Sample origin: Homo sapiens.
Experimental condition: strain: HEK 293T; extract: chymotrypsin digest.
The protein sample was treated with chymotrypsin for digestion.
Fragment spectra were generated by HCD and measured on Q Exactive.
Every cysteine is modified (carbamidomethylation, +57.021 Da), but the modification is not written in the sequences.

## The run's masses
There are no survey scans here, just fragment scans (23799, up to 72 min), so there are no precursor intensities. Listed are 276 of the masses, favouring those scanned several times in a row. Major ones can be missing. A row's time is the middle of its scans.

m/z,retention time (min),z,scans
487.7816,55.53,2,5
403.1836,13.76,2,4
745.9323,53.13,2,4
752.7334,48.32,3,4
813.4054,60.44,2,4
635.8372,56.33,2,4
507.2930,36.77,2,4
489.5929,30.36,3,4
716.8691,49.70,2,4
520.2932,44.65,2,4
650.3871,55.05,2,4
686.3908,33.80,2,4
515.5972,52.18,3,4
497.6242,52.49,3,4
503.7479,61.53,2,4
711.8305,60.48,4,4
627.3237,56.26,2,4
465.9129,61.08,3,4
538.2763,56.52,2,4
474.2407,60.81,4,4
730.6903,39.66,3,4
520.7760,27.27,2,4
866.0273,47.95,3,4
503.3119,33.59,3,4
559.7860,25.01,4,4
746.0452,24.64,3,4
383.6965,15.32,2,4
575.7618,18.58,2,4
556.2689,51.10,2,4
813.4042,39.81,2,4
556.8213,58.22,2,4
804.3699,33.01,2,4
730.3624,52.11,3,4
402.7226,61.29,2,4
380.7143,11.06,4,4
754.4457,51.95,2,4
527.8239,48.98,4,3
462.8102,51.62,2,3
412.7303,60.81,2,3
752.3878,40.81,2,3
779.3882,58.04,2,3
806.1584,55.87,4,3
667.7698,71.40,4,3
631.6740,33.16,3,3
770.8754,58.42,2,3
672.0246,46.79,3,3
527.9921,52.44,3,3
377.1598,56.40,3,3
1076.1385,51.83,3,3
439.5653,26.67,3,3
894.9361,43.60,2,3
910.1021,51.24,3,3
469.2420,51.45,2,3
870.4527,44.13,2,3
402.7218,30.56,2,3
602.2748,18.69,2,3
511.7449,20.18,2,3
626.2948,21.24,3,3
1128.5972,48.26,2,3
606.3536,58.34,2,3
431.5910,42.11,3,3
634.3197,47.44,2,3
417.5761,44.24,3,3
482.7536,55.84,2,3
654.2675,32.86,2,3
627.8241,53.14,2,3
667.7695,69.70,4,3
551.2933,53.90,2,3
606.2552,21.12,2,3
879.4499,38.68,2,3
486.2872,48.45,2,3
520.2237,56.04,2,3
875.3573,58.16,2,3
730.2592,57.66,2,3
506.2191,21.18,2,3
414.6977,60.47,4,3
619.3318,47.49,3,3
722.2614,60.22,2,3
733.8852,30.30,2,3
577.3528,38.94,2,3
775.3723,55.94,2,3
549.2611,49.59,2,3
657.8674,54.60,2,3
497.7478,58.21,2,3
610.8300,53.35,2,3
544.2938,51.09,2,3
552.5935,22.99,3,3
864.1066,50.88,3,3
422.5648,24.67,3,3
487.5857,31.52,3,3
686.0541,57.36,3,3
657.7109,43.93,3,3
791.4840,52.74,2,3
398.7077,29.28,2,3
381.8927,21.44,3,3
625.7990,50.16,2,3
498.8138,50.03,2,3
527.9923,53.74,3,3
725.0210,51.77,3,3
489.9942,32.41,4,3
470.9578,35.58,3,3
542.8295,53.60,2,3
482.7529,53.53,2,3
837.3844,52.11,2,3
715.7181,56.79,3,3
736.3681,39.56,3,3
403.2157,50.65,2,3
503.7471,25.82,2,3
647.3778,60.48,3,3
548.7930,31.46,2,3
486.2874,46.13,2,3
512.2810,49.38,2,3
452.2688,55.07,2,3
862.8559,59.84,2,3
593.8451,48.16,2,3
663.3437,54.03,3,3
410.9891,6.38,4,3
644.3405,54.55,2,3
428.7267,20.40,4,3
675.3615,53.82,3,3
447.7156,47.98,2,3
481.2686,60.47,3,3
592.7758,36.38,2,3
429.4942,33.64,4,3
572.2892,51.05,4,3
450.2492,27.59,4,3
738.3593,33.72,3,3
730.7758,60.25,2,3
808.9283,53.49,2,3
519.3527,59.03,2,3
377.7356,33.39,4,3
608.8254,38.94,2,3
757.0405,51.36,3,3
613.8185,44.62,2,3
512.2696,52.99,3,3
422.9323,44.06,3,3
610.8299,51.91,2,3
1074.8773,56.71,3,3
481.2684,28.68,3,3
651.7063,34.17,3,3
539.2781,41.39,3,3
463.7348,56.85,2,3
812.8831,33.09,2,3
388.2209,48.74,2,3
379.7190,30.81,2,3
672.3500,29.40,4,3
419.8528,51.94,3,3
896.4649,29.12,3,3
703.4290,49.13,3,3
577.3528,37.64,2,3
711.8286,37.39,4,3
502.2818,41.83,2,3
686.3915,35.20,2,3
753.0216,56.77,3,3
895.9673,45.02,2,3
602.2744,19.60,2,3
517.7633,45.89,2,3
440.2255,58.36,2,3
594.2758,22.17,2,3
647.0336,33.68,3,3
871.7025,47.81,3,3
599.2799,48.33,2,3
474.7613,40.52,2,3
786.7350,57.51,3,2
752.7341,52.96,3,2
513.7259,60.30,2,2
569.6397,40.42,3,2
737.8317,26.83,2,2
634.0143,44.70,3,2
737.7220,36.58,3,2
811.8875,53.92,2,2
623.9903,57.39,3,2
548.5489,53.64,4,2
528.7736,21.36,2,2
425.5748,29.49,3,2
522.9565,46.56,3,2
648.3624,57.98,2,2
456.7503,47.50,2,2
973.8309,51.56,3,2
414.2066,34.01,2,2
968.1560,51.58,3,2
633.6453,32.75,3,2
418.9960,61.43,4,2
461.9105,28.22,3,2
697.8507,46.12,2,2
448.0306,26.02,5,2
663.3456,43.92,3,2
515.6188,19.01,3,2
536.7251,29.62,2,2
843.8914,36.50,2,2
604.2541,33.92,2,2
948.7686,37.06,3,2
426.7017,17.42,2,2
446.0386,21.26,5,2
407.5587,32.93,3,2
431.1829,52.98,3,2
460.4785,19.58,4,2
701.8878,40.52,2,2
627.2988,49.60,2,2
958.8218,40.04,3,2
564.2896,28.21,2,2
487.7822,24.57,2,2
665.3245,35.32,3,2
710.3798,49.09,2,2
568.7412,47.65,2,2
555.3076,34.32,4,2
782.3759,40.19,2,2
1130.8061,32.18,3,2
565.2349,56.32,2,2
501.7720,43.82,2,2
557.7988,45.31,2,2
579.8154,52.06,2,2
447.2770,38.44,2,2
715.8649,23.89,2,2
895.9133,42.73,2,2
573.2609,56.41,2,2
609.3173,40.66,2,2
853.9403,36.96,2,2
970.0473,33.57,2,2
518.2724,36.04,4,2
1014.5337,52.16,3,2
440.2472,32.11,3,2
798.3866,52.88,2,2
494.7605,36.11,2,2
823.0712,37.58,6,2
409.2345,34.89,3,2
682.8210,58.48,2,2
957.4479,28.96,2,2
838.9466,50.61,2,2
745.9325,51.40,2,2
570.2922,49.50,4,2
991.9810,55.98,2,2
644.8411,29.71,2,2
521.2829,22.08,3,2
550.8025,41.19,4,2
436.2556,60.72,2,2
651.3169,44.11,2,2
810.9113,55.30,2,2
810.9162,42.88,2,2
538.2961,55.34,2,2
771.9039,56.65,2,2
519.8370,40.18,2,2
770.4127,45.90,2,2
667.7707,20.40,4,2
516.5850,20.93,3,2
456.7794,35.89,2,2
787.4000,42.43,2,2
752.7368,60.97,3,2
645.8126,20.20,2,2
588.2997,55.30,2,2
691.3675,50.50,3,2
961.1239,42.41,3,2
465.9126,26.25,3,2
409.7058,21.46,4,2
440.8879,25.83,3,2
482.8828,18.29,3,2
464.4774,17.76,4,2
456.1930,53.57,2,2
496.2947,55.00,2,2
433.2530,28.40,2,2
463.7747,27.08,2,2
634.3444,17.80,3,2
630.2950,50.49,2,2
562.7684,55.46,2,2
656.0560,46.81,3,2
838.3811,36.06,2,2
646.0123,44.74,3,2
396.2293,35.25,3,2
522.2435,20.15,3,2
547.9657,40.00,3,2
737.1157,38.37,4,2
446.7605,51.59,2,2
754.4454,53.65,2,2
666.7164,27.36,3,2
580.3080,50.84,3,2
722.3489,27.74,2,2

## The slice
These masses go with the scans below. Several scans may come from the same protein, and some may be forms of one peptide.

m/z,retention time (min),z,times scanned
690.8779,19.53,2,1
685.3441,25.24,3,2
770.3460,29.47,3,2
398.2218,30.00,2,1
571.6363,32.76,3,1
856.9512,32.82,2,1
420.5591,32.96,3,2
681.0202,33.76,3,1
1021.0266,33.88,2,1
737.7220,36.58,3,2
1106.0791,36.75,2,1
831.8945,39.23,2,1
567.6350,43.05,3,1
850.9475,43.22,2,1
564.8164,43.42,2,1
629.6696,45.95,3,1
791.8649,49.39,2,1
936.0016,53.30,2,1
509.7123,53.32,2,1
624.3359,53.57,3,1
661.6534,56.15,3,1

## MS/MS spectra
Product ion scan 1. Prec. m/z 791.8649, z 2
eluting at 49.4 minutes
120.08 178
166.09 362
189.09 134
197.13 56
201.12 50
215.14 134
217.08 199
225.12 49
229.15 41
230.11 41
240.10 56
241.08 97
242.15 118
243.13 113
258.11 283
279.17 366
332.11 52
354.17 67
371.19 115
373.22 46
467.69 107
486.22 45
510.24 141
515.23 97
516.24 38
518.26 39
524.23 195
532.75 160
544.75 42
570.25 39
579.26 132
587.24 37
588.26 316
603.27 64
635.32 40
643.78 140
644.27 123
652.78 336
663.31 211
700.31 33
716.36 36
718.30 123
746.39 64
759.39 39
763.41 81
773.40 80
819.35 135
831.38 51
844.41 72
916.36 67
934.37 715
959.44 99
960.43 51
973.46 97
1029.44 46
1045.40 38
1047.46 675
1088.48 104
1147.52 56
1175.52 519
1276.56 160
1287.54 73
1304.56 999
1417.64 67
Suggested sequence: SEDTRETDLQELF - near certain, 99%
Source protein: Eukaryotic translation initiation factor 3 subunit G (EIF3G, O75821)
Matched peaks:
mz,ion
120.08,imm F
166.09,y1
189.09,a2
215.14,int EL-28
217.08,b2
225.12,int EL-18
230.11,int QE-28
240.10,int QE-18
242.15,int LQ
243.13,int EL
258.11,int QE
279.17,y2
332.11,b3
371.19,int LQE
467.69,b8^2+
486.22,int DLQE
515.23,b9-18^2+
518.26,y4-18
524.23,b9^2+
579.26,b10-18^2+
588.26,b10^2+
643.78,b11-18^2+
644.27,b11-17^2+
652.78,b11^2+
718.30,b6
819.35,b7
916.36,b8-18
934.37,b8
1029.44,b9-18
1047.46,b9
1147.52,a10
1175.52,b10
1276.56,a11
1287.54,b11-17
1304.56,b11
1417.64,b12

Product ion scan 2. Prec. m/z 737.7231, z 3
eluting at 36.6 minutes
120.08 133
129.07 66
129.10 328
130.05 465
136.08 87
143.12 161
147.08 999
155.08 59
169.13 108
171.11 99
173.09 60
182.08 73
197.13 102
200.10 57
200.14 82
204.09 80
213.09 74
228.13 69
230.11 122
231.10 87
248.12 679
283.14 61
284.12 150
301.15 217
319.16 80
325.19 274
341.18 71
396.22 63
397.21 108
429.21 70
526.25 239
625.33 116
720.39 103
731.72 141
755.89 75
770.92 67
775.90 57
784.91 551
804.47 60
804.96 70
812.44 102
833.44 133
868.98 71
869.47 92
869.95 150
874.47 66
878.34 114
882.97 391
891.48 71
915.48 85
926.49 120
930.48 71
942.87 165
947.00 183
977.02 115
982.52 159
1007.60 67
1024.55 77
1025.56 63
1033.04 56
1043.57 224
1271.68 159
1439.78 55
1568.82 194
Suggested sequence: GLSTGEKEKLPGELEPVQATQ - near certain, 99%
Source protein: Eukaryotic translation initiation factor 3 subunit G (EIF3G, O75821)
Matched peaks:
mz,ion
129.07,y1-18
130.05,y1-17
143.12,a2
147.08,y1
155.08,int PG
169.13,int PV-28
171.11,b2
173.09,int AT
197.13,int PV
200.10,int QA
200.14,int VQ-28
228.13,int VQ
230.11,y2-18
231.10,y2-17
248.12,y2
284.12,int PGE
301.15,y3-18
319.16,y3
325.19,int PVQ
341.18,b4-18
396.22,int PVQA
397.21,int LPGE
429.21,y4-18
526.25,int PGELE
625.33,y6-18
720.39,b14^2+
731.72,precursor-18^3+
775.90,b15-18^2+
784.91,b15^2+
833.44,b16^2+
882.97,b17^2+
930.48,b9
947.00,b18^2+
982.52,b19^2+
1025.56,b10-18
1033.04,b20^2+
1043.57,b10
1439.78,b14
1568.82,b15

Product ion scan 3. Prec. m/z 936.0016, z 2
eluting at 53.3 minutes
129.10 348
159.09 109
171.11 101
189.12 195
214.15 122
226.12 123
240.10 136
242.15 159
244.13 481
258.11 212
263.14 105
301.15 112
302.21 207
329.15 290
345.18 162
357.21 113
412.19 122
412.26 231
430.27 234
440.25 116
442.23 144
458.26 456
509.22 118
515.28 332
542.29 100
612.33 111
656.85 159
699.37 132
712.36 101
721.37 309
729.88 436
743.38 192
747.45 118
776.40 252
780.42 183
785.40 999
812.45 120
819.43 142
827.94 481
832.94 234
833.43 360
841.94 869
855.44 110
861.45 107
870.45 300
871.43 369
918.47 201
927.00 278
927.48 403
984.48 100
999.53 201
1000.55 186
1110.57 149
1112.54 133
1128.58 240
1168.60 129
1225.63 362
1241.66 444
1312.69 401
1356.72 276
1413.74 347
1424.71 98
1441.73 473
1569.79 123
Suggested sequence: KDTLGPMQKELAEQLGL - near certain, 99%
Source protein: Eukaryotic translation initiation factor 3 subunit G (EIF3G, O75821)
Matched peaks:
mz,ion
171.11,y2-18
189.12,y2
214.15,int QL-28
226.12,b2-18
240.10,int EQ-18
242.15,int QL
244.13,b2
258.11,int EQ
302.21,y3
329.15,int AEQ
345.18,b3
412.26,y4-18
430.27,y4
440.25,b4-18
442.23,int LAEQ
458.26,b4
515.28,b5
542.29,y5-17
612.33,b6
656.85,b12^2+
712.36,b13-18^2+
721.37,b13^2+
743.38,b7
776.40,b14-18^2+
785.40,b14^2+
832.94,b15-18^2+
833.43,b15-17^2+
841.94,b15^2+
855.44,y8-17
861.45,b16-18^2+
870.45,b16^2+
871.43,b8
927.00,precursor-18^2+
927.48,precursor-17^2+
999.53,b9
1000.55,y9
1110.57,b10-18
1128.58,b10
1241.66,b11
1312.69,b12
1356.72,y12
1413.74,y13
1424.71,b13-17
1441.73,b13
1569.79,b14

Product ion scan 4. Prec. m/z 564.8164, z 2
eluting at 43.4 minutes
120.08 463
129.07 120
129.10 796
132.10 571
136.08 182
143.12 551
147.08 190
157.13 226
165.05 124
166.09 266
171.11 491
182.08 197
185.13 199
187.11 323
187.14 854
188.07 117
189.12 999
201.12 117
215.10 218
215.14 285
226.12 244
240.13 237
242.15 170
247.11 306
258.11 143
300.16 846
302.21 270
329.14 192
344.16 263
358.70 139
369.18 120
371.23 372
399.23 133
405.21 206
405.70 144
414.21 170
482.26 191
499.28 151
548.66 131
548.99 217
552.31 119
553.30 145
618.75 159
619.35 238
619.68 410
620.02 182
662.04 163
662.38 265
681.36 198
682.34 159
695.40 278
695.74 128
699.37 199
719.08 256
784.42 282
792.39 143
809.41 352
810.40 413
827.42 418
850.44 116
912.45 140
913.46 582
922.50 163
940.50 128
Compared with scan 3, this peptide measures about 742.37 Da lighter. Recurring here: scan 3's y2 and y3. Moved by the same mass, divided by the ion's charge: scan 3's b13 to 699.37 (b6 here), b14 to 827.42 (b7 here), b14^2+ to 414.21 (b7^2+ here).
Suggested sequence: QKELAEQLGL - very likely, 90%
Source protein: Eukaryotic translation initiation factor 3 subunit G (EIF3G, O75821)
Matched peaks:
mz,ion
132.10,y1
171.11,y2-18
189.12,y2
240.13,b2-17
302.21,y3
329.14,int AEQ
369.18,b3-17
371.23,int KEL
405.21,b7-18^2+
405.70,b7-17^2+
414.21,b7^2+
482.26,b4-17
552.31,b5-18
553.30,b5-17
681.36,b6-18
682.34,b6-17
699.37,b6
809.41,b7-18
810.40,b7-17
827.42,b7
922.50,b8-18
940.50,b8

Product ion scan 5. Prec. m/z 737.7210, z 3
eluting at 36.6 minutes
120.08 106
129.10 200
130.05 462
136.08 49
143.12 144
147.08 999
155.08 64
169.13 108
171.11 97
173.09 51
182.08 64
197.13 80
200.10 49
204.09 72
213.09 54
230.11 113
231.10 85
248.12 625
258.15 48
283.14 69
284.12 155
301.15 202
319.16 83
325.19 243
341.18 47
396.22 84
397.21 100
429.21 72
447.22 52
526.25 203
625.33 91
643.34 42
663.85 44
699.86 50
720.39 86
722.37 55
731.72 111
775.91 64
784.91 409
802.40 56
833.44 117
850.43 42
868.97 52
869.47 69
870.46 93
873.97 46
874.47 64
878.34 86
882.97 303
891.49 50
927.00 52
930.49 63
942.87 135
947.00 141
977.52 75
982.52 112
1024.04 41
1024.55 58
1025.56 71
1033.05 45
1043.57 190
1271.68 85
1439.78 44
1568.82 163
Same precursor as scan 2 and at about the same time. Recurring here: scan 2's b16^2+, b17^2+, b18^2+, b19^2+, b20^2+, y1, y2 and y3.
Suggested sequence: GLSTGEKEKLPGELEPVQATQ - near certain, 99%
Source protein: Eukaryotic translation initiation factor 3 subunit G (EIF3G, O75821)
Matched peaks:
mz,ion
130.05,y1-17
143.12,a2
147.08,y1
155.08,int PG
169.13,int PV-28
171.11,b2
173.09,int AT
197.13,int PV
200.10,int QA
230.11,y2-18
231.10,y2-17
248.12,y2
258.15,b3
284.12,int PGE
301.15,y3-18
319.16,y3
325.19,int PVQ
341.18,b4-18
396.22,int PVQA
397.21,int LPGE
429.21,y4-18
447.22,y4
526.25,int PGELE
625.33,y6-18
643.34,y6
663.85,b13^2+
720.39,b14^2+
731.72,precursor-18^3+
775.91,b15-18^2+
784.91,b15^2+
802.40,b8
833.44,b16^2+
873.97,b17-18^2+
874.47,b17-17^2+
882.97,b17^2+
930.49,b9
947.00,b18^2+
977.52,y18^2+
982.52,b19^2+
1024.04,b20-18^2+
1024.55,b20-18^2+ M+1
1025.56,b10-18
1033.05,b20^2+
1043.57,b10
1439.78,b14
1568.82,b15

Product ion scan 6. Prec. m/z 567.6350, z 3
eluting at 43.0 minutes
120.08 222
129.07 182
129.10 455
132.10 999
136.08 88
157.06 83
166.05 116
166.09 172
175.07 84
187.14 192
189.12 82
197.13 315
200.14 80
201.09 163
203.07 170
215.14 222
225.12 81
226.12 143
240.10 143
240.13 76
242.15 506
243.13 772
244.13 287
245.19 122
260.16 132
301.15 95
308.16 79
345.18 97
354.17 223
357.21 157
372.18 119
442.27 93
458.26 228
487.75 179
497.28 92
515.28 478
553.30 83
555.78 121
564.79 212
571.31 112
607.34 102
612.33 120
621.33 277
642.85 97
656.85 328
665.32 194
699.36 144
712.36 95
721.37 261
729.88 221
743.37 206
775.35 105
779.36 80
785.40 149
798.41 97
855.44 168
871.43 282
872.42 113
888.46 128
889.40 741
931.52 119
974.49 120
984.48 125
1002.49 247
Against scan 3, this peptide measures about 170.11 Da lighter. Shared peaks include scan 3's b4, b5, b6, b7, b8, b12^2+, b13^2+ and b14^2+. Shifted by that mass: that scan's y3 to 132.10 (y1 here), y4 to 260.16 (y2 here).
Suggested sequence: KDTLGPMQKELAEQL - near certain, 99%
Source protein: Eukaryotic translation initiation factor 3 subunit G (EIF3G, O75821)
Matched peaks:
mz,ion
132.10,y1
187.14,int TL-28
197.13,int TL-18
201.09,int AE
215.14,int TL
226.12,b2-18
242.15,y2-18
243.13,y2-17
244.13,b2
260.16,y2
345.18,b3
372.18,y3-17
458.26,b4
497.28,b5-18
515.28,b5
555.78,b10-18^2+
564.79,b10^2+
612.33,b6
621.33,b11^2+
656.85,b12^2+
712.36,b13-18^2+
721.37,b13^2+
743.37,b7
785.40,b14^2+
871.43,b8

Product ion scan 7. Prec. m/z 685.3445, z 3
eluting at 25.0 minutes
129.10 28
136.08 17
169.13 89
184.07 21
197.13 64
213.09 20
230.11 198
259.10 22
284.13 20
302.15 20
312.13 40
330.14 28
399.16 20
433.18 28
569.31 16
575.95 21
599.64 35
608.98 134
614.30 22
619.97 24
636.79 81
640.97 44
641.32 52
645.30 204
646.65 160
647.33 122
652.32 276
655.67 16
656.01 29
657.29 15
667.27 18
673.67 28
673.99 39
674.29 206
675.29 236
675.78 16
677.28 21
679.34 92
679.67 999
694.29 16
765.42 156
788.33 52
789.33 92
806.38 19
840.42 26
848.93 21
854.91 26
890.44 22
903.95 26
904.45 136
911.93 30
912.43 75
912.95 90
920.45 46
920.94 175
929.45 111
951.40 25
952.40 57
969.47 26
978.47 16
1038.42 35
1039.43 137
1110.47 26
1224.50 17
Suggested sequence: VPPSLRDGASRRGESMQPN - toss-up, 60%
Source protein: Eukaryotic translation initiation factor 3 subunit G (EIF3G, O75821), if the peptide is right
Matched peaks:
mz,ion
169.13,a2
197.13,b2
213.09,y2-17
230.11,y2
569.31,int PSLRD
619.97,y17^3+
636.79,y12-17^2+
645.30,y12^2+
652.32,y18^3+
679.34,precursor-18^3+
679.67,precursor-17^3+
765.42,b7
840.42,b16-17^2+
848.93,b16^2+
903.95,b17-18^2+
904.45,b17-17^2+
912.95,b17^2+
920.45,y17-18^2+
920.94,y17-17^2+
929.45,y17^2+
969.47,y18-17^2+

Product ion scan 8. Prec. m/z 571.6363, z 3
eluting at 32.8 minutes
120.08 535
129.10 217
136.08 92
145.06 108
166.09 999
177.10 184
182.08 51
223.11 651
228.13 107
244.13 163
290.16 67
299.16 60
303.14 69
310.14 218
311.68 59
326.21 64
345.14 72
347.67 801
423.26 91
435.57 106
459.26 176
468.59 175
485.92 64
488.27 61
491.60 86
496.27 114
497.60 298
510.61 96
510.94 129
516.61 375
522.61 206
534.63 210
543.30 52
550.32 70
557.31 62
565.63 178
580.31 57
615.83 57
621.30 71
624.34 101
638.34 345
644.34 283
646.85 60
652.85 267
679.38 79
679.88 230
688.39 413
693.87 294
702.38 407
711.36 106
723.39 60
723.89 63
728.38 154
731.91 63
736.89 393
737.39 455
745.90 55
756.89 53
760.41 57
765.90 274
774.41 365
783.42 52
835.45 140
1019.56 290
Suggested sequence: HRREDAARAIAGVSGF - very likely, 90%
Source protein: Eukaryotic translation initiation factor 3 subunit G (EIF3G, O75821)
Matched peaks:
mz,ion
120.08,imm F
145.06,int SG
166.09,y1
223.11,y2
228.13,int AGV
244.13,int GVS
290.16,b4^2+
310.14,y3
347.67,b5^2+
565.63,precursor-18^3+
580.31,b10-17^2+
615.83,b11-17^2+
624.34,b11^2+
644.34,b12-17^2+
652.85,b12^2+
693.87,b13-17^2+
702.38,b13^2+
736.89,b14-18^2+
737.39,b14-17^2+
745.90,b14^2+
765.90,b15-17^2+
774.41,b15^2+
1019.56,y11

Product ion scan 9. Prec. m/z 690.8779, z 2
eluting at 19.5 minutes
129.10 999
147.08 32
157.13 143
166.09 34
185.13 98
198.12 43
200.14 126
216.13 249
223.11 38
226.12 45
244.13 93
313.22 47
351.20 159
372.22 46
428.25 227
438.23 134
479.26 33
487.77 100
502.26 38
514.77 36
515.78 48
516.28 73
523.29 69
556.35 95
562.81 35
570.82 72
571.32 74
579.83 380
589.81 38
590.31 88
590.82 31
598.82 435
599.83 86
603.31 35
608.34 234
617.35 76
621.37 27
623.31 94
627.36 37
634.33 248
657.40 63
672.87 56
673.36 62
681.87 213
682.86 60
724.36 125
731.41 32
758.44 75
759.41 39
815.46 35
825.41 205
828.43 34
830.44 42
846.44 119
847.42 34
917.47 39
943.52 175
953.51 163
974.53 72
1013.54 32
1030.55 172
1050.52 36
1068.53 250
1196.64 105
Suggested sequence: LAKDKTTGQSKGF - near certain, 99%
Source protein: Eukaryotic translation initiation factor 3 subunit G (EIF3G, O75821)
Matched peaks:
mz,ion
157.13,a2
166.09,y1
185.13,b2
198.12,int SK-18
200.14,int AK
216.13,int SK
223.11,y2
244.13,int KD
313.22,b3
351.20,y3
372.22,int KDK
428.25,b4
438.23,y4
515.78,b10^2+
556.35,b5
570.82,b11-18^2+
571.32,b11-17^2+
579.83,b11^2+
589.81,y11-18^2+
598.82,y11^2+
599.83,b12-17^2+
608.34,b12^2+
623.31,y6
634.33,y12^2+
657.40,b6
681.87,precursor-18^2+
724.36,y7
758.44,b7
815.46,b8
825.41,y8
943.52,b9
953.51,y9
1030.55,b10
1050.52,y10-18
1068.53,y10
1196.64,y11

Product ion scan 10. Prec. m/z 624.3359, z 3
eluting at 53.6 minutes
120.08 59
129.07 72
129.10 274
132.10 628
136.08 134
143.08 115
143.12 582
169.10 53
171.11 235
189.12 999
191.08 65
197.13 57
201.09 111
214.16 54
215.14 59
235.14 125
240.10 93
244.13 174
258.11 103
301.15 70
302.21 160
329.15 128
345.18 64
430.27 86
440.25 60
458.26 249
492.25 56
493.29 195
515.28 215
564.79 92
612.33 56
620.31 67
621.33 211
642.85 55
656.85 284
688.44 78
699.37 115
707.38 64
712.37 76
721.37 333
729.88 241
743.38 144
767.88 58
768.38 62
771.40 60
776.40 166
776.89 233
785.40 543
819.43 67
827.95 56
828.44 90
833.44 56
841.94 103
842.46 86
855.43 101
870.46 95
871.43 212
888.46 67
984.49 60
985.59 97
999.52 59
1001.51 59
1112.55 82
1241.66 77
The same neutral mass as scan 3, at another charge and at about the same time. Recurring here: that scan's b12^2+, b13^2+, b14^2+, b15^2+, b16^2+, y2, y3 and y4.
Suggested sequence: KDTLGPMQKELAEQLGL - near certain, 99%
Source protein: Eukaryotic translation initiation factor 3 subunit G (EIF3G, O75821)
Matched peaks:
mz,ion
132.10,y1
171.11,y2-18
189.12,y2
197.13,int TL-18
201.09,int AE
215.14,int TL
240.10,int EQ-18
244.13,b2
258.11,int EQ
302.21,y3
329.15,int AEQ
345.18,b3
430.27,y4
440.25,b4-18
458.26,b4
515.28,b5
564.79,b10^2+
612.33,b6
621.33,b11^2+
656.85,b12^2+
707.38,y13^2+
712.37,b13-18^2+
721.37,b13^2+
743.38,b7
776.40,b14-18^2+
776.89,b14-17^2+
785.40,b14^2+
833.44,b15-17^2+
841.94,b15^2+
870.46,b16^2+
871.43,b8
999.52,b9
1241.66,b11

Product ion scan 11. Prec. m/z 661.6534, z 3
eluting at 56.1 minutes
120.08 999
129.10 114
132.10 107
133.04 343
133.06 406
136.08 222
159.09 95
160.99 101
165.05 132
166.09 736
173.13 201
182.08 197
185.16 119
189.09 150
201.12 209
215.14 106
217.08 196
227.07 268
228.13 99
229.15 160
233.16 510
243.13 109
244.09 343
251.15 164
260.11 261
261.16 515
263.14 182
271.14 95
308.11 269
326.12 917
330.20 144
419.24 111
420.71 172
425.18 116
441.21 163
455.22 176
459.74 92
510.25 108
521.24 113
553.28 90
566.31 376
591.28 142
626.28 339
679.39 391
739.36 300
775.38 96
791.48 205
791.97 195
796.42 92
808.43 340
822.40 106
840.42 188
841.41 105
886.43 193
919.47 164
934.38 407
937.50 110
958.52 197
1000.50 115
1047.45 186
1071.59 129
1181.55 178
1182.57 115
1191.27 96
Compared with scan 1, the neutral mass is about 400.22 Da heavier. The peaks in common include scan 1's b2, b8, b9 and y1. Moved by the same mass: that scan's y2 to 679.39 (y5 here).
Suggested sequence: SEDTRETDLQELFRPF - near certain, 99%
Source protein: Eukaryotic translation initiation factor 3 subunit G (EIF3G, O75821)
Matched peaks:
mz,ion
120.08,imm F
166.09,y1
189.09,a2
217.08,b2
263.14,y2
419.24,y3
459.74,y7-18^2+
566.31,y4
679.39,y5
808.43,y6
919.47,y7-17
934.38,b8
1047.45,b9

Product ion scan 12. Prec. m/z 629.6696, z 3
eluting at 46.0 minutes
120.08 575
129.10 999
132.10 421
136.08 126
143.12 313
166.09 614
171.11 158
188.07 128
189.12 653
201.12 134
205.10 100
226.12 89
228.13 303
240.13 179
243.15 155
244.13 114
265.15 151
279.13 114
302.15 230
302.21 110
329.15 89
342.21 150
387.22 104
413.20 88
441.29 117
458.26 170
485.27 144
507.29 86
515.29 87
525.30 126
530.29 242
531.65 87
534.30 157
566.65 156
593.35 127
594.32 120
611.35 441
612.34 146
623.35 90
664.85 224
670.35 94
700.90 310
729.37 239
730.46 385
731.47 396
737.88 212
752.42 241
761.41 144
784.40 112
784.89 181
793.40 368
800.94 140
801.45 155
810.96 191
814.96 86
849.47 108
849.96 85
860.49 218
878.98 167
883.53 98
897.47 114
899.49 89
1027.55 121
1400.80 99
Relative to scan 3, the neutral mass is about 16.00 Da heavier. The peaks in common include that scan's b2, b4, b6, y2 and y3. Shifted by that mass, divided by the ion's charge: that scan's b12^2+ to 664.85, b13^2+ to 729.37, b14^2+ to 793.40.
Suggested sequence: KDTLGPM[Oxidation]QKELAEQLGL - near certain, 99%
Source protein: Eukaryotic translation initiation factor 3 subunit G (EIF3G, O75821)
Matched peaks:
mz,ion
132.10,y1
171.11,y2-18
189.12,y2
226.12,b2-18
244.13,b2
302.21,y3
329.15,int AEQ
458.26,b4
594.32,b6-18
612.34,b6
664.85,b12^2+
729.37,b13^2+
784.40,b14-18^2+
784.89,b14-17^2+
793.40,b14^2+

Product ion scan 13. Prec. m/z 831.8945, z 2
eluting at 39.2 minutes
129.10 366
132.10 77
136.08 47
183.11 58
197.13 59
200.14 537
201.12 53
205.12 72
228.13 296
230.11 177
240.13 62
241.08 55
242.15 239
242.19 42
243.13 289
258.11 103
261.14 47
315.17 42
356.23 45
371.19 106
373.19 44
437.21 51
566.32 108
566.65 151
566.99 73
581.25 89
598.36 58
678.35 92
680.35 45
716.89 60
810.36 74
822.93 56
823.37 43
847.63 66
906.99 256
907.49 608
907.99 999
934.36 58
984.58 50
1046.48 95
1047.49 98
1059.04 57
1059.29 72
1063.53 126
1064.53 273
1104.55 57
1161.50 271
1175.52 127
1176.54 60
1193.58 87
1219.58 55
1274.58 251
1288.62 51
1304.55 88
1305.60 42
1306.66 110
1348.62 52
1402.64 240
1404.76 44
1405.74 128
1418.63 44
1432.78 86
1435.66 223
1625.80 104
Suggested sequence: NLSEDTRETDLQEL - near certain, 99%
Source protein: Eukaryotic translation initiation factor 3 subunit G (EIF3G, O75821)
Matched peaks:
mz,ion
132.10,y1
200.14,a2
228.13,b2
243.13,y2-18
261.14,y2
315.17,b3
371.19,y3-18
581.25,b10^2+
1104.55,y9
1161.50,b10
1219.58,y10
1274.58,b11
1348.62,y11
1402.64,b12
1418.63,y12-17
1435.66,y12

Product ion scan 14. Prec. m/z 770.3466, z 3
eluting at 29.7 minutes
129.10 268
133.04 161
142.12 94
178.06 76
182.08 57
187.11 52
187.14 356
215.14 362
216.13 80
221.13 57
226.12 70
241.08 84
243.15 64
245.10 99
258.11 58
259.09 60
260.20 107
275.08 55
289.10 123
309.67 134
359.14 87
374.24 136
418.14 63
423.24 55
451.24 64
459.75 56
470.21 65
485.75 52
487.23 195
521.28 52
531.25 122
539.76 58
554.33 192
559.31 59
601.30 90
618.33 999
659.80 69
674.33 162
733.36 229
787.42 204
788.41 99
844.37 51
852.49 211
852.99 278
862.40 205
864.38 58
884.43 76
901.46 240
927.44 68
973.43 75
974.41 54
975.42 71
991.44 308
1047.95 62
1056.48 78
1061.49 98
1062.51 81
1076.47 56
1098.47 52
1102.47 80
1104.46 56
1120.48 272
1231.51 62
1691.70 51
Suggested sequence: ITSKEDLNCQEEEDPM[Oxidation]NKL - near certain, 99%
Source protein: Eukaryotic translation initiation factor 3 subunit G (EIF3G, O75821)
Matched peaks:
mz,ion
133.04,imm C(cam)
187.14,a2
215.14,b2
216.13,int SK
241.08,int EE-18
243.15,int NK
245.10,int PM[Oxidation]
258.11,int QE
259.09,int EE
260.20,y2
275.08,int NC
289.10,int CQ
309.67,y5^2+
359.14,int PM[Oxidation]N
374.24,y3
418.14,int CQE
451.24,b8^2+
487.23,int PM[Oxidation]NK
531.25,b9^2+
554.33,y5-64
559.31,b5
601.30,y5-17
618.33,y5
659.80,b11^2+
674.33,b6
733.36,y6
787.42,b7
862.40,y7
884.43,b8-17
901.46,b8
927.44,y8-64
973.43,y8-18
974.41,y8-17
991.44,y8
1047.95,y17^2+
1056.48,y9-64
1061.49,b9
1098.47,y18^2+
1102.47,y9-18
1120.48,y9
1231.51,y10-17
1691.70,b14

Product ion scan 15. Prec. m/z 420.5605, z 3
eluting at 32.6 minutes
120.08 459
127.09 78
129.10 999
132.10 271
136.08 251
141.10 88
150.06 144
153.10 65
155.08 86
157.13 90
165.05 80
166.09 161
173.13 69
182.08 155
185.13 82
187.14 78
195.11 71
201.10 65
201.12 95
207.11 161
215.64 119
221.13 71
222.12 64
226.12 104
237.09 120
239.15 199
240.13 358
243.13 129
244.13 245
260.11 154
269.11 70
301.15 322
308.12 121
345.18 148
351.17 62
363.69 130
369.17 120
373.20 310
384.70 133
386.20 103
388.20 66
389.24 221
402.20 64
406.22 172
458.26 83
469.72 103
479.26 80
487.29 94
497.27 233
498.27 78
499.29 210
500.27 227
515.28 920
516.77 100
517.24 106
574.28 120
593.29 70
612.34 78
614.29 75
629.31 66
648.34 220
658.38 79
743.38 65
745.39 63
Relative to scan 6, this peptide measures about 441.22 Da lighter. Shared peaks include that scan's b2, b3, b4, b5, b6, b7 and y1.
Suggested sequence: KDTLGPMQKEL - near certain, 99%
Source protein: Eukaryotic translation initiation factor 3 subunit G (EIF3G, O75821)
Matched peaks:
mz,ion
132.10,y1
226.12,b2-18
243.13,y2-18
244.13,b2
345.18,b3
373.20,y6^2+
386.20,int QKE
388.20,int MQK
389.24,y3
458.26,b4
487.29,a5
497.27,b5-18
499.29,y4-18
515.28,b5
612.34,b6
648.34,y5
743.38,b7
745.39,y6

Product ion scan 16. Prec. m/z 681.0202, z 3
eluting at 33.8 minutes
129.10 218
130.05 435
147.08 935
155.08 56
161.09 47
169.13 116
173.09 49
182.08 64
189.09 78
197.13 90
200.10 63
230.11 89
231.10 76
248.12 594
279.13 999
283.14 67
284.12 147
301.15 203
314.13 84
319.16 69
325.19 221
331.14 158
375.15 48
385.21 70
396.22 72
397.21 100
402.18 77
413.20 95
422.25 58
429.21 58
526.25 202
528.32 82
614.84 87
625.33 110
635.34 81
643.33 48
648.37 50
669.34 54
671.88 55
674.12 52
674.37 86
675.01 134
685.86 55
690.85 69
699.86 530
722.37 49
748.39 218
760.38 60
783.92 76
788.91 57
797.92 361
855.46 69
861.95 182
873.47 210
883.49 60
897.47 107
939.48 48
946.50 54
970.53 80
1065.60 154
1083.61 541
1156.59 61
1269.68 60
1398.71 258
Against scan 5, the neutral mass is about 170.10 Da lighter. Shared peaks include scan 5's y1, y2 and y3. Moved by the same mass, divided by the ion's charge: scan 5's b9 to 760.38 (b7 here), b10 to 873.47 (b8 here), b14 to 1269.68 (b12 here), b14^2+ to 635.34 (b12^2+ here), b15 to 1398.71 (b13 here).
Suggested sequence: STGEKEKLPGELEPVQATQ - near certain, 99%
Source protein: Eukaryotic translation initiation factor 3 subunit G (EIF3G, O75821)
Matched peaks:
mz,ion
130.05,y1-17
147.08,y1
155.08,int PG
161.09,a2
169.13,int PV-28
173.09,int AT
189.09,b2
197.13,int PV
200.10,int QA
230.11,y2-18
231.10,y2-17
248.12,y2
284.12,int PGE
301.15,y3-18
319.16,y3
325.19,int PVQ
375.15,b4
396.22,int PVQA
397.21,int LPGE
429.21,y4-18
526.25,int PGELE
625.33,y6-18
635.34,b12^2+
675.01,precursor-18^3+
690.85,b13-18^2+
699.86,b13^2+
748.39,b14^2+
760.38,b7
788.91,b15-18^2+
797.92,b15^2+
855.46,b8-18
861.95,b16^2+
873.47,b8
897.47,b17^2+
939.48,b18-17^2+
1156.59,b11
1269.68,b12
1398.71,b13

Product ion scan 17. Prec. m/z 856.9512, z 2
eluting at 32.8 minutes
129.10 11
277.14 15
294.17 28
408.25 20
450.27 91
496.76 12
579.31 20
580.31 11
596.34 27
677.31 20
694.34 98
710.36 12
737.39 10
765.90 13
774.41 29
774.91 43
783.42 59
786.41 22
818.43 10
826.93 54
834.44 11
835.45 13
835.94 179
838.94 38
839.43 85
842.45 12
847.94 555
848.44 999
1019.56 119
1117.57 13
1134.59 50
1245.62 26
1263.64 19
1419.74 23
Suggested sequence: HRREDAARAIAGVSGF - very likely, 90%
Source protein: Eukaryotic translation initiation factor 3 subunit G (EIF3G, O75821)
Matched peaks:
mz,ion
277.14,b2-17
294.17,b2
450.27,b3
496.76,b8^2+
579.31,b4
580.31,b10-17^2+
677.31,b5-17
694.34,b5
737.39,b14-17^2+
765.90,b15-17^2+
774.41,b15^2+
774.91,b15^2+ M+1
847.94,precursor-18^2+
848.44,precursor-17^2+
1019.56,y11
1117.57,y12-17
1134.59,y12
1245.62,y13-18
1263.64,y13
1419.74,y14

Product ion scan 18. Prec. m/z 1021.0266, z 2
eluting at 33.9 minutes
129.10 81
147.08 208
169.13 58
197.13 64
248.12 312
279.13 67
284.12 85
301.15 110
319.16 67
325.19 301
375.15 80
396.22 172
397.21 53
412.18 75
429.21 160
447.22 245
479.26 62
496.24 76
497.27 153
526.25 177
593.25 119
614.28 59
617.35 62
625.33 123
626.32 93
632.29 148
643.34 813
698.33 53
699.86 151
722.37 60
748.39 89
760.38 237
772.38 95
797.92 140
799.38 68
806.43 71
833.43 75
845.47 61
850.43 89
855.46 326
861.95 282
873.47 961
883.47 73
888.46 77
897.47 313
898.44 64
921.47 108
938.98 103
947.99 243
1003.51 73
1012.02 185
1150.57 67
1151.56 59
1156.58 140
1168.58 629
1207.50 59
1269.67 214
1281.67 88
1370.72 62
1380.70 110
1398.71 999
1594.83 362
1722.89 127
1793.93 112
Same neutral mass as scan 16, at another charge and at about the same time. The peaks in common include that scan's b13^2+, b14^2+, b15^2+, b16^2+, b17^2+, y1, y2 and y3.
Suggested sequence: STGEKEKLPGELEPVQATQ - near certain, 99%
Source protein: Eukaryotic translation initiation factor 3 subunit G (EIF3G, O75821)
Matched peaks:
mz,ion
147.08,y1
169.13,int PV-28
197.13,int PV
248.12,y2
284.12,int PGE
301.15,y3-18
319.16,y3
325.19,int PVQ
375.15,b4
396.22,int PVQA
429.21,y4-18
447.22,y4
497.27,int PVQAT
526.25,int PGELE
614.28,b6-18
625.33,y6-18
626.32,y6-17
632.29,b6
643.34,y6
699.86,b13^2+
748.39,b14^2+
760.38,b7
772.38,y7
797.92,b15^2+
845.47,a8
855.46,b8-18
861.95,b16^2+
873.47,b8
888.46,b17-18^2+
897.47,b17^2+
938.98,b18-18^2+
947.99,b18^2+
1012.02,precursor-18^2+
1150.57,y11-18
1151.56,y11-17
1156.58,b11
1168.58,y11
1269.67,b12
1281.67,y12
1370.72,a13
1380.70,b13-18
1398.71,b13
1594.83,b15
1722.89,b16
1793.93,b17

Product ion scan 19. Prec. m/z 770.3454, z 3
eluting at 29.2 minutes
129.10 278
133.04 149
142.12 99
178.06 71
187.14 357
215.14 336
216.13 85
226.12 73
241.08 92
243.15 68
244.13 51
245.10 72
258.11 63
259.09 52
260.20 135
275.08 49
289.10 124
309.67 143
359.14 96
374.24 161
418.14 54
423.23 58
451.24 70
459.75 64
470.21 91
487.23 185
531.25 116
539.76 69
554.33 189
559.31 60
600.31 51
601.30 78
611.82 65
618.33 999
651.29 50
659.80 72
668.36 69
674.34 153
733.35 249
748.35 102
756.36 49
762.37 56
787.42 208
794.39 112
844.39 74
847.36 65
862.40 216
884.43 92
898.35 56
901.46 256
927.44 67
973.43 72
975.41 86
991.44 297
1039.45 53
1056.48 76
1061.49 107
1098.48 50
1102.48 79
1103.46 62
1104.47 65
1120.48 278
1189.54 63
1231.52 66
The same precursor as scan 14 and at about the same time. The peaks in common include scan 14's y3, y5, y5^2+, y6, y7, y8, y9 and y18^2+.
Suggested sequence: ITSKEDLNCQEEEDPM[Oxidation]NKL - near certain, 98%
Source protein: Eukaryotic translation initiation factor 3 subunit G (EIF3G, O75821)
Matched peaks:
mz,ion
133.04,imm C(cam)
187.14,a2
215.14,b2
216.13,int SK
241.08,int EE-18
243.15,int NK
245.10,int PM[Oxidation]
258.11,int QE
259.09,int EE
260.20,y2
275.08,int NC
289.10,int CQ
309.67,y5^2+
359.14,int PM[Oxidation]N
374.24,y3
418.14,int CQE
451.24,b8^2+
487.23,int PM[Oxidation]NK
531.25,b9^2+
554.33,y5-64
559.31,b5
601.30,y5-17
618.33,y5
651.29,b11-17^2+
659.80,b11^2+
674.34,b6
733.35,y6
787.42,b7
844.39,y7-18
862.40,y7
884.43,b8-17
901.46,b8
927.44,y8-64
973.43,y8-18
991.44,y8
1056.48,y9-64
1061.49,b9
1098.48,y18^2+
1102.48,y9-18
1103.46,y9-17
1104.47,y9-17 M+1
1120.48,y9
1189.54,b10
1231.52,y10-17

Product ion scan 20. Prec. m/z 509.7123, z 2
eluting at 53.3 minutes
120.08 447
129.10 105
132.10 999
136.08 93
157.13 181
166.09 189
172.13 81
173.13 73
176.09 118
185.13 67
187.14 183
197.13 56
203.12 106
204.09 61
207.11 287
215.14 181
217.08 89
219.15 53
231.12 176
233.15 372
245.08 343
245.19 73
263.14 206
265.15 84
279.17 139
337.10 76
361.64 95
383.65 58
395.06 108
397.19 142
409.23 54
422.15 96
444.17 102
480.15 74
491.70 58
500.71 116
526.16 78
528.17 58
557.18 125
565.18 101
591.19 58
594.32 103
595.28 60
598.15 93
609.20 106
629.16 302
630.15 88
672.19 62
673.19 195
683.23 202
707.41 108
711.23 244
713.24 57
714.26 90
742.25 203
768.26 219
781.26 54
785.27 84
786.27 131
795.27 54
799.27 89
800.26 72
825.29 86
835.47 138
Suggested sequence: no peptide assigned

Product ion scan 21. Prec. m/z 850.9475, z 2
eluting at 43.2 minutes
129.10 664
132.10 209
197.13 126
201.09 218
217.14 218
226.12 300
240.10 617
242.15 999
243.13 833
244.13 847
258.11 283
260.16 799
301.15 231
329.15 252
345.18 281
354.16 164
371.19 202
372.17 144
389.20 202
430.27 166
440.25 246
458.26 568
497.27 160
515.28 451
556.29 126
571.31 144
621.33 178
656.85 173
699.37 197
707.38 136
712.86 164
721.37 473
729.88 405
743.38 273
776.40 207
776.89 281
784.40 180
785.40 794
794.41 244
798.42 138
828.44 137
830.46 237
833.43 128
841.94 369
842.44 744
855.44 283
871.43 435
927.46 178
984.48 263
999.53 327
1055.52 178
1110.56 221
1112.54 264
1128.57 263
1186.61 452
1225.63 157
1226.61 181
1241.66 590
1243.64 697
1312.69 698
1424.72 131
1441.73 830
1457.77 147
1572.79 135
The same neutral mass as scan 6, at another charge and at about the same time. The peaks in common include that scan's b7, b8, b11^2+, b12^2+, b13^2+, b14^2+, y1 and y2.
Suggested sequence: KDTLGPMQKELAEQL - near certain, 99%
Source protein: Eukaryotic translation initiation factor 3 subunit G (EIF3G, O75821)
Matched peaks:
mz,ion
132.10,y1
201.09,int AE
226.12,b2-18
240.10,int EQ-18
242.15,y2-18
243.13,y2-17
244.13,b2
258.11,int EQ
260.16,y2
329.15,int AEQ
345.18,b3
371.19,y3-18
372.17,y3-17
389.20,y3
430.27,a4
440.25,b4-18
458.26,b4
497.27,b5-18
515.28,b5
621.33,b11^2+
656.85,b12^2+
712.86,b13-17^2+
721.37,b13^2+
743.38,b7
776.40,b14-18^2+
776.89,b14-17^2+
785.40,b14^2+
830.46,y7
841.94,precursor-18^2+
842.44,precursor-17^2+
871.43,b8
999.53,b9
1110.56,b10-18
1128.57,b10
1186.61,y10
1225.63,y11-18
1226.61,y11-17
1241.66,b11
1243.64,y11
1312.69,b12
1424.72,b13-17
1441.73,b13
1457.77,y13
1572.79,y14

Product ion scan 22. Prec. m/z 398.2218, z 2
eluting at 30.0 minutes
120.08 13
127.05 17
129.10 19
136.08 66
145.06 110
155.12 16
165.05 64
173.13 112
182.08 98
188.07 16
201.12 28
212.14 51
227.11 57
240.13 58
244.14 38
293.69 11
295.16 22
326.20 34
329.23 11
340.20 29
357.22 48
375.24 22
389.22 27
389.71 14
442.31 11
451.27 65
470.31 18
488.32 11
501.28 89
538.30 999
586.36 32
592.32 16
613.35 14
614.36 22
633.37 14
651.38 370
Suggested sequence: GSISRIY - near certain, 99%
Source protein: Eukaryotic translation initiation factor 3 subunit G (EIF3G, O75821)
Matched peaks:
mz,ion
127.05,b2-18
136.08,imm Y
145.06,b2
173.13,int SI-28
182.08,y1
201.12,int SI
240.13,b3-18
244.14,int SR
295.16,y2
326.20,y5^2+
357.22,int ISR
389.22,precursor-18^2+
389.71,precursor-17^2+
451.27,y3
470.31,int ISRI
501.28,b5
538.30,y4
586.36,a6
614.36,b6
633.37,y5-18
651.38,y5

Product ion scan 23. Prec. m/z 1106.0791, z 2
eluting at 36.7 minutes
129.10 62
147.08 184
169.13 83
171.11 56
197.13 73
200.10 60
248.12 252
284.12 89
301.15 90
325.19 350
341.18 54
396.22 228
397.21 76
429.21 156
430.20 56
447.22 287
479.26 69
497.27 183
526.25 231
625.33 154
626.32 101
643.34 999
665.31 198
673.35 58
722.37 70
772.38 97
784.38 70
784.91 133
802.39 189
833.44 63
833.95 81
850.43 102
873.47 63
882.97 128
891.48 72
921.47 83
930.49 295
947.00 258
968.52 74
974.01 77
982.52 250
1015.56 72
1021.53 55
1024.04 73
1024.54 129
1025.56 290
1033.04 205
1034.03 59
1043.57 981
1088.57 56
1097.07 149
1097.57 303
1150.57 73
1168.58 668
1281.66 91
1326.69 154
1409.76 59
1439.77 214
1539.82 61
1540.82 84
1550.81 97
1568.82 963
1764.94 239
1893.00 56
The same neutral mass as scan 5, in a different charge state and at about the same time. The peaks in common include scan 5's b17^2+, b18^2+, b19^2+, b20^2+, y1, y2, y4 and y6.
Suggested sequence: GLSTGEKEKLPGELEPVQATQ - near certain, 99%
Source protein: Eukaryotic translation initiation factor 3 subunit G (EIF3G, O75821)
Matched peaks:
mz,ion
147.08,y1
169.13,int PV-28
171.11,b2
197.13,int PV
200.10,int QA
248.12,y2
284.12,int PGE
301.15,y3-18
325.19,int PVQ
341.18,b4-18
396.22,int PVQA
397.21,int LPGE
429.21,y4-18
447.22,y4
497.27,int PVQAT
526.25,int PGELE
625.33,y6-18
626.32,y6-17
643.34,y6
673.35,b7
772.38,y7
784.38,b8-18
784.91,b15^2+
802.39,b8
833.44,b16^2+
833.95,y15^2+
882.97,b17^2+
930.49,b9
947.00,b18^2+
974.01,b19-17^2+
982.52,b19^2+
1024.04,b20-18^2+
1024.54,b20-18^2+ M+1
1025.56,b10-18
1033.04,b20^2+
1043.57,b10
1097.07,precursor-18^2+
1097.57,precursor-17^2+
1150.57,y11-18
1168.58,y11
1281.66,y12
1326.69,b13
1409.76,y13
1439.77,b14
1540.82,a15
1550.81,b15-18
1568.82,b15
1764.94,b17
1893.00,b18

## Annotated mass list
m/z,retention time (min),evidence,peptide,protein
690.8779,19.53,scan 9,LAKDKTTGQSKGF,EIF3G
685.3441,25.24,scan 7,VPPSLRDGASRRGESMQPN (uncertain),"EIF3G, if the peptide is right"
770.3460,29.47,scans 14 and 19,ITSKEDLNCQEEEDPM[Oxidation]NKL,EIF3G
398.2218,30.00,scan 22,GSISRIY,EIF3G
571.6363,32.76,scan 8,HRREDAARAIAGVSGF,EIF3G
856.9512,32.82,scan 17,HRREDAARAIAGVSGF,EIF3G
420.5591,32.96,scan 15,KDTLGPMQKEL,EIF3G
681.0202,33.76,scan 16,STGEKEKLPGELEPVQATQ,EIF3G
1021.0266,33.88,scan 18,STGEKEKLPGELEPVQATQ,EIF3G
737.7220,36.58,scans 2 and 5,GLSTGEKEKLPGELEPVQATQ,EIF3G
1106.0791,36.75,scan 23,GLSTGEKEKLPGELEPVQATQ,EIF3G
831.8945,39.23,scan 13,NLSEDTRETDLQEL,EIF3G
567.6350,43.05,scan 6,KDTLGPMQKELAEQL,EIF3G
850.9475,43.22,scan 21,KDTLGPMQKELAEQL,EIF3G
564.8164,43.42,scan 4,QKELAEQLGL,EIF3G
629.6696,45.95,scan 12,KDTLGPM[Oxidation]QKELAEQLGL,EIF3G
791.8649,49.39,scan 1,SEDTRETDLQELF,EIF3G
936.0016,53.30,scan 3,KDTLGPMQKELAEQLGL,EIF3G
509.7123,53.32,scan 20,unknown,-
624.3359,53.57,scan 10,KDTLGPMQKELAEQLGL,EIF3G
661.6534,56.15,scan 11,SEDTRETDLQELFRPF,EIF3G

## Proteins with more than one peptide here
- Scans 1, 2, 3, 4, 5, 6, 8, 9, 10, 11, 12, 13, 14, 15, 16, 17, 18, 19, 21, 22 and 23: 13 peptides of Eukaryotic translation initiation factor 3 subunit G (EIF3G, O75821). These scans cover residues 131-149, 172-207, 245-282 and 288-303 of its 320 residues. Scan 7 may belong here too.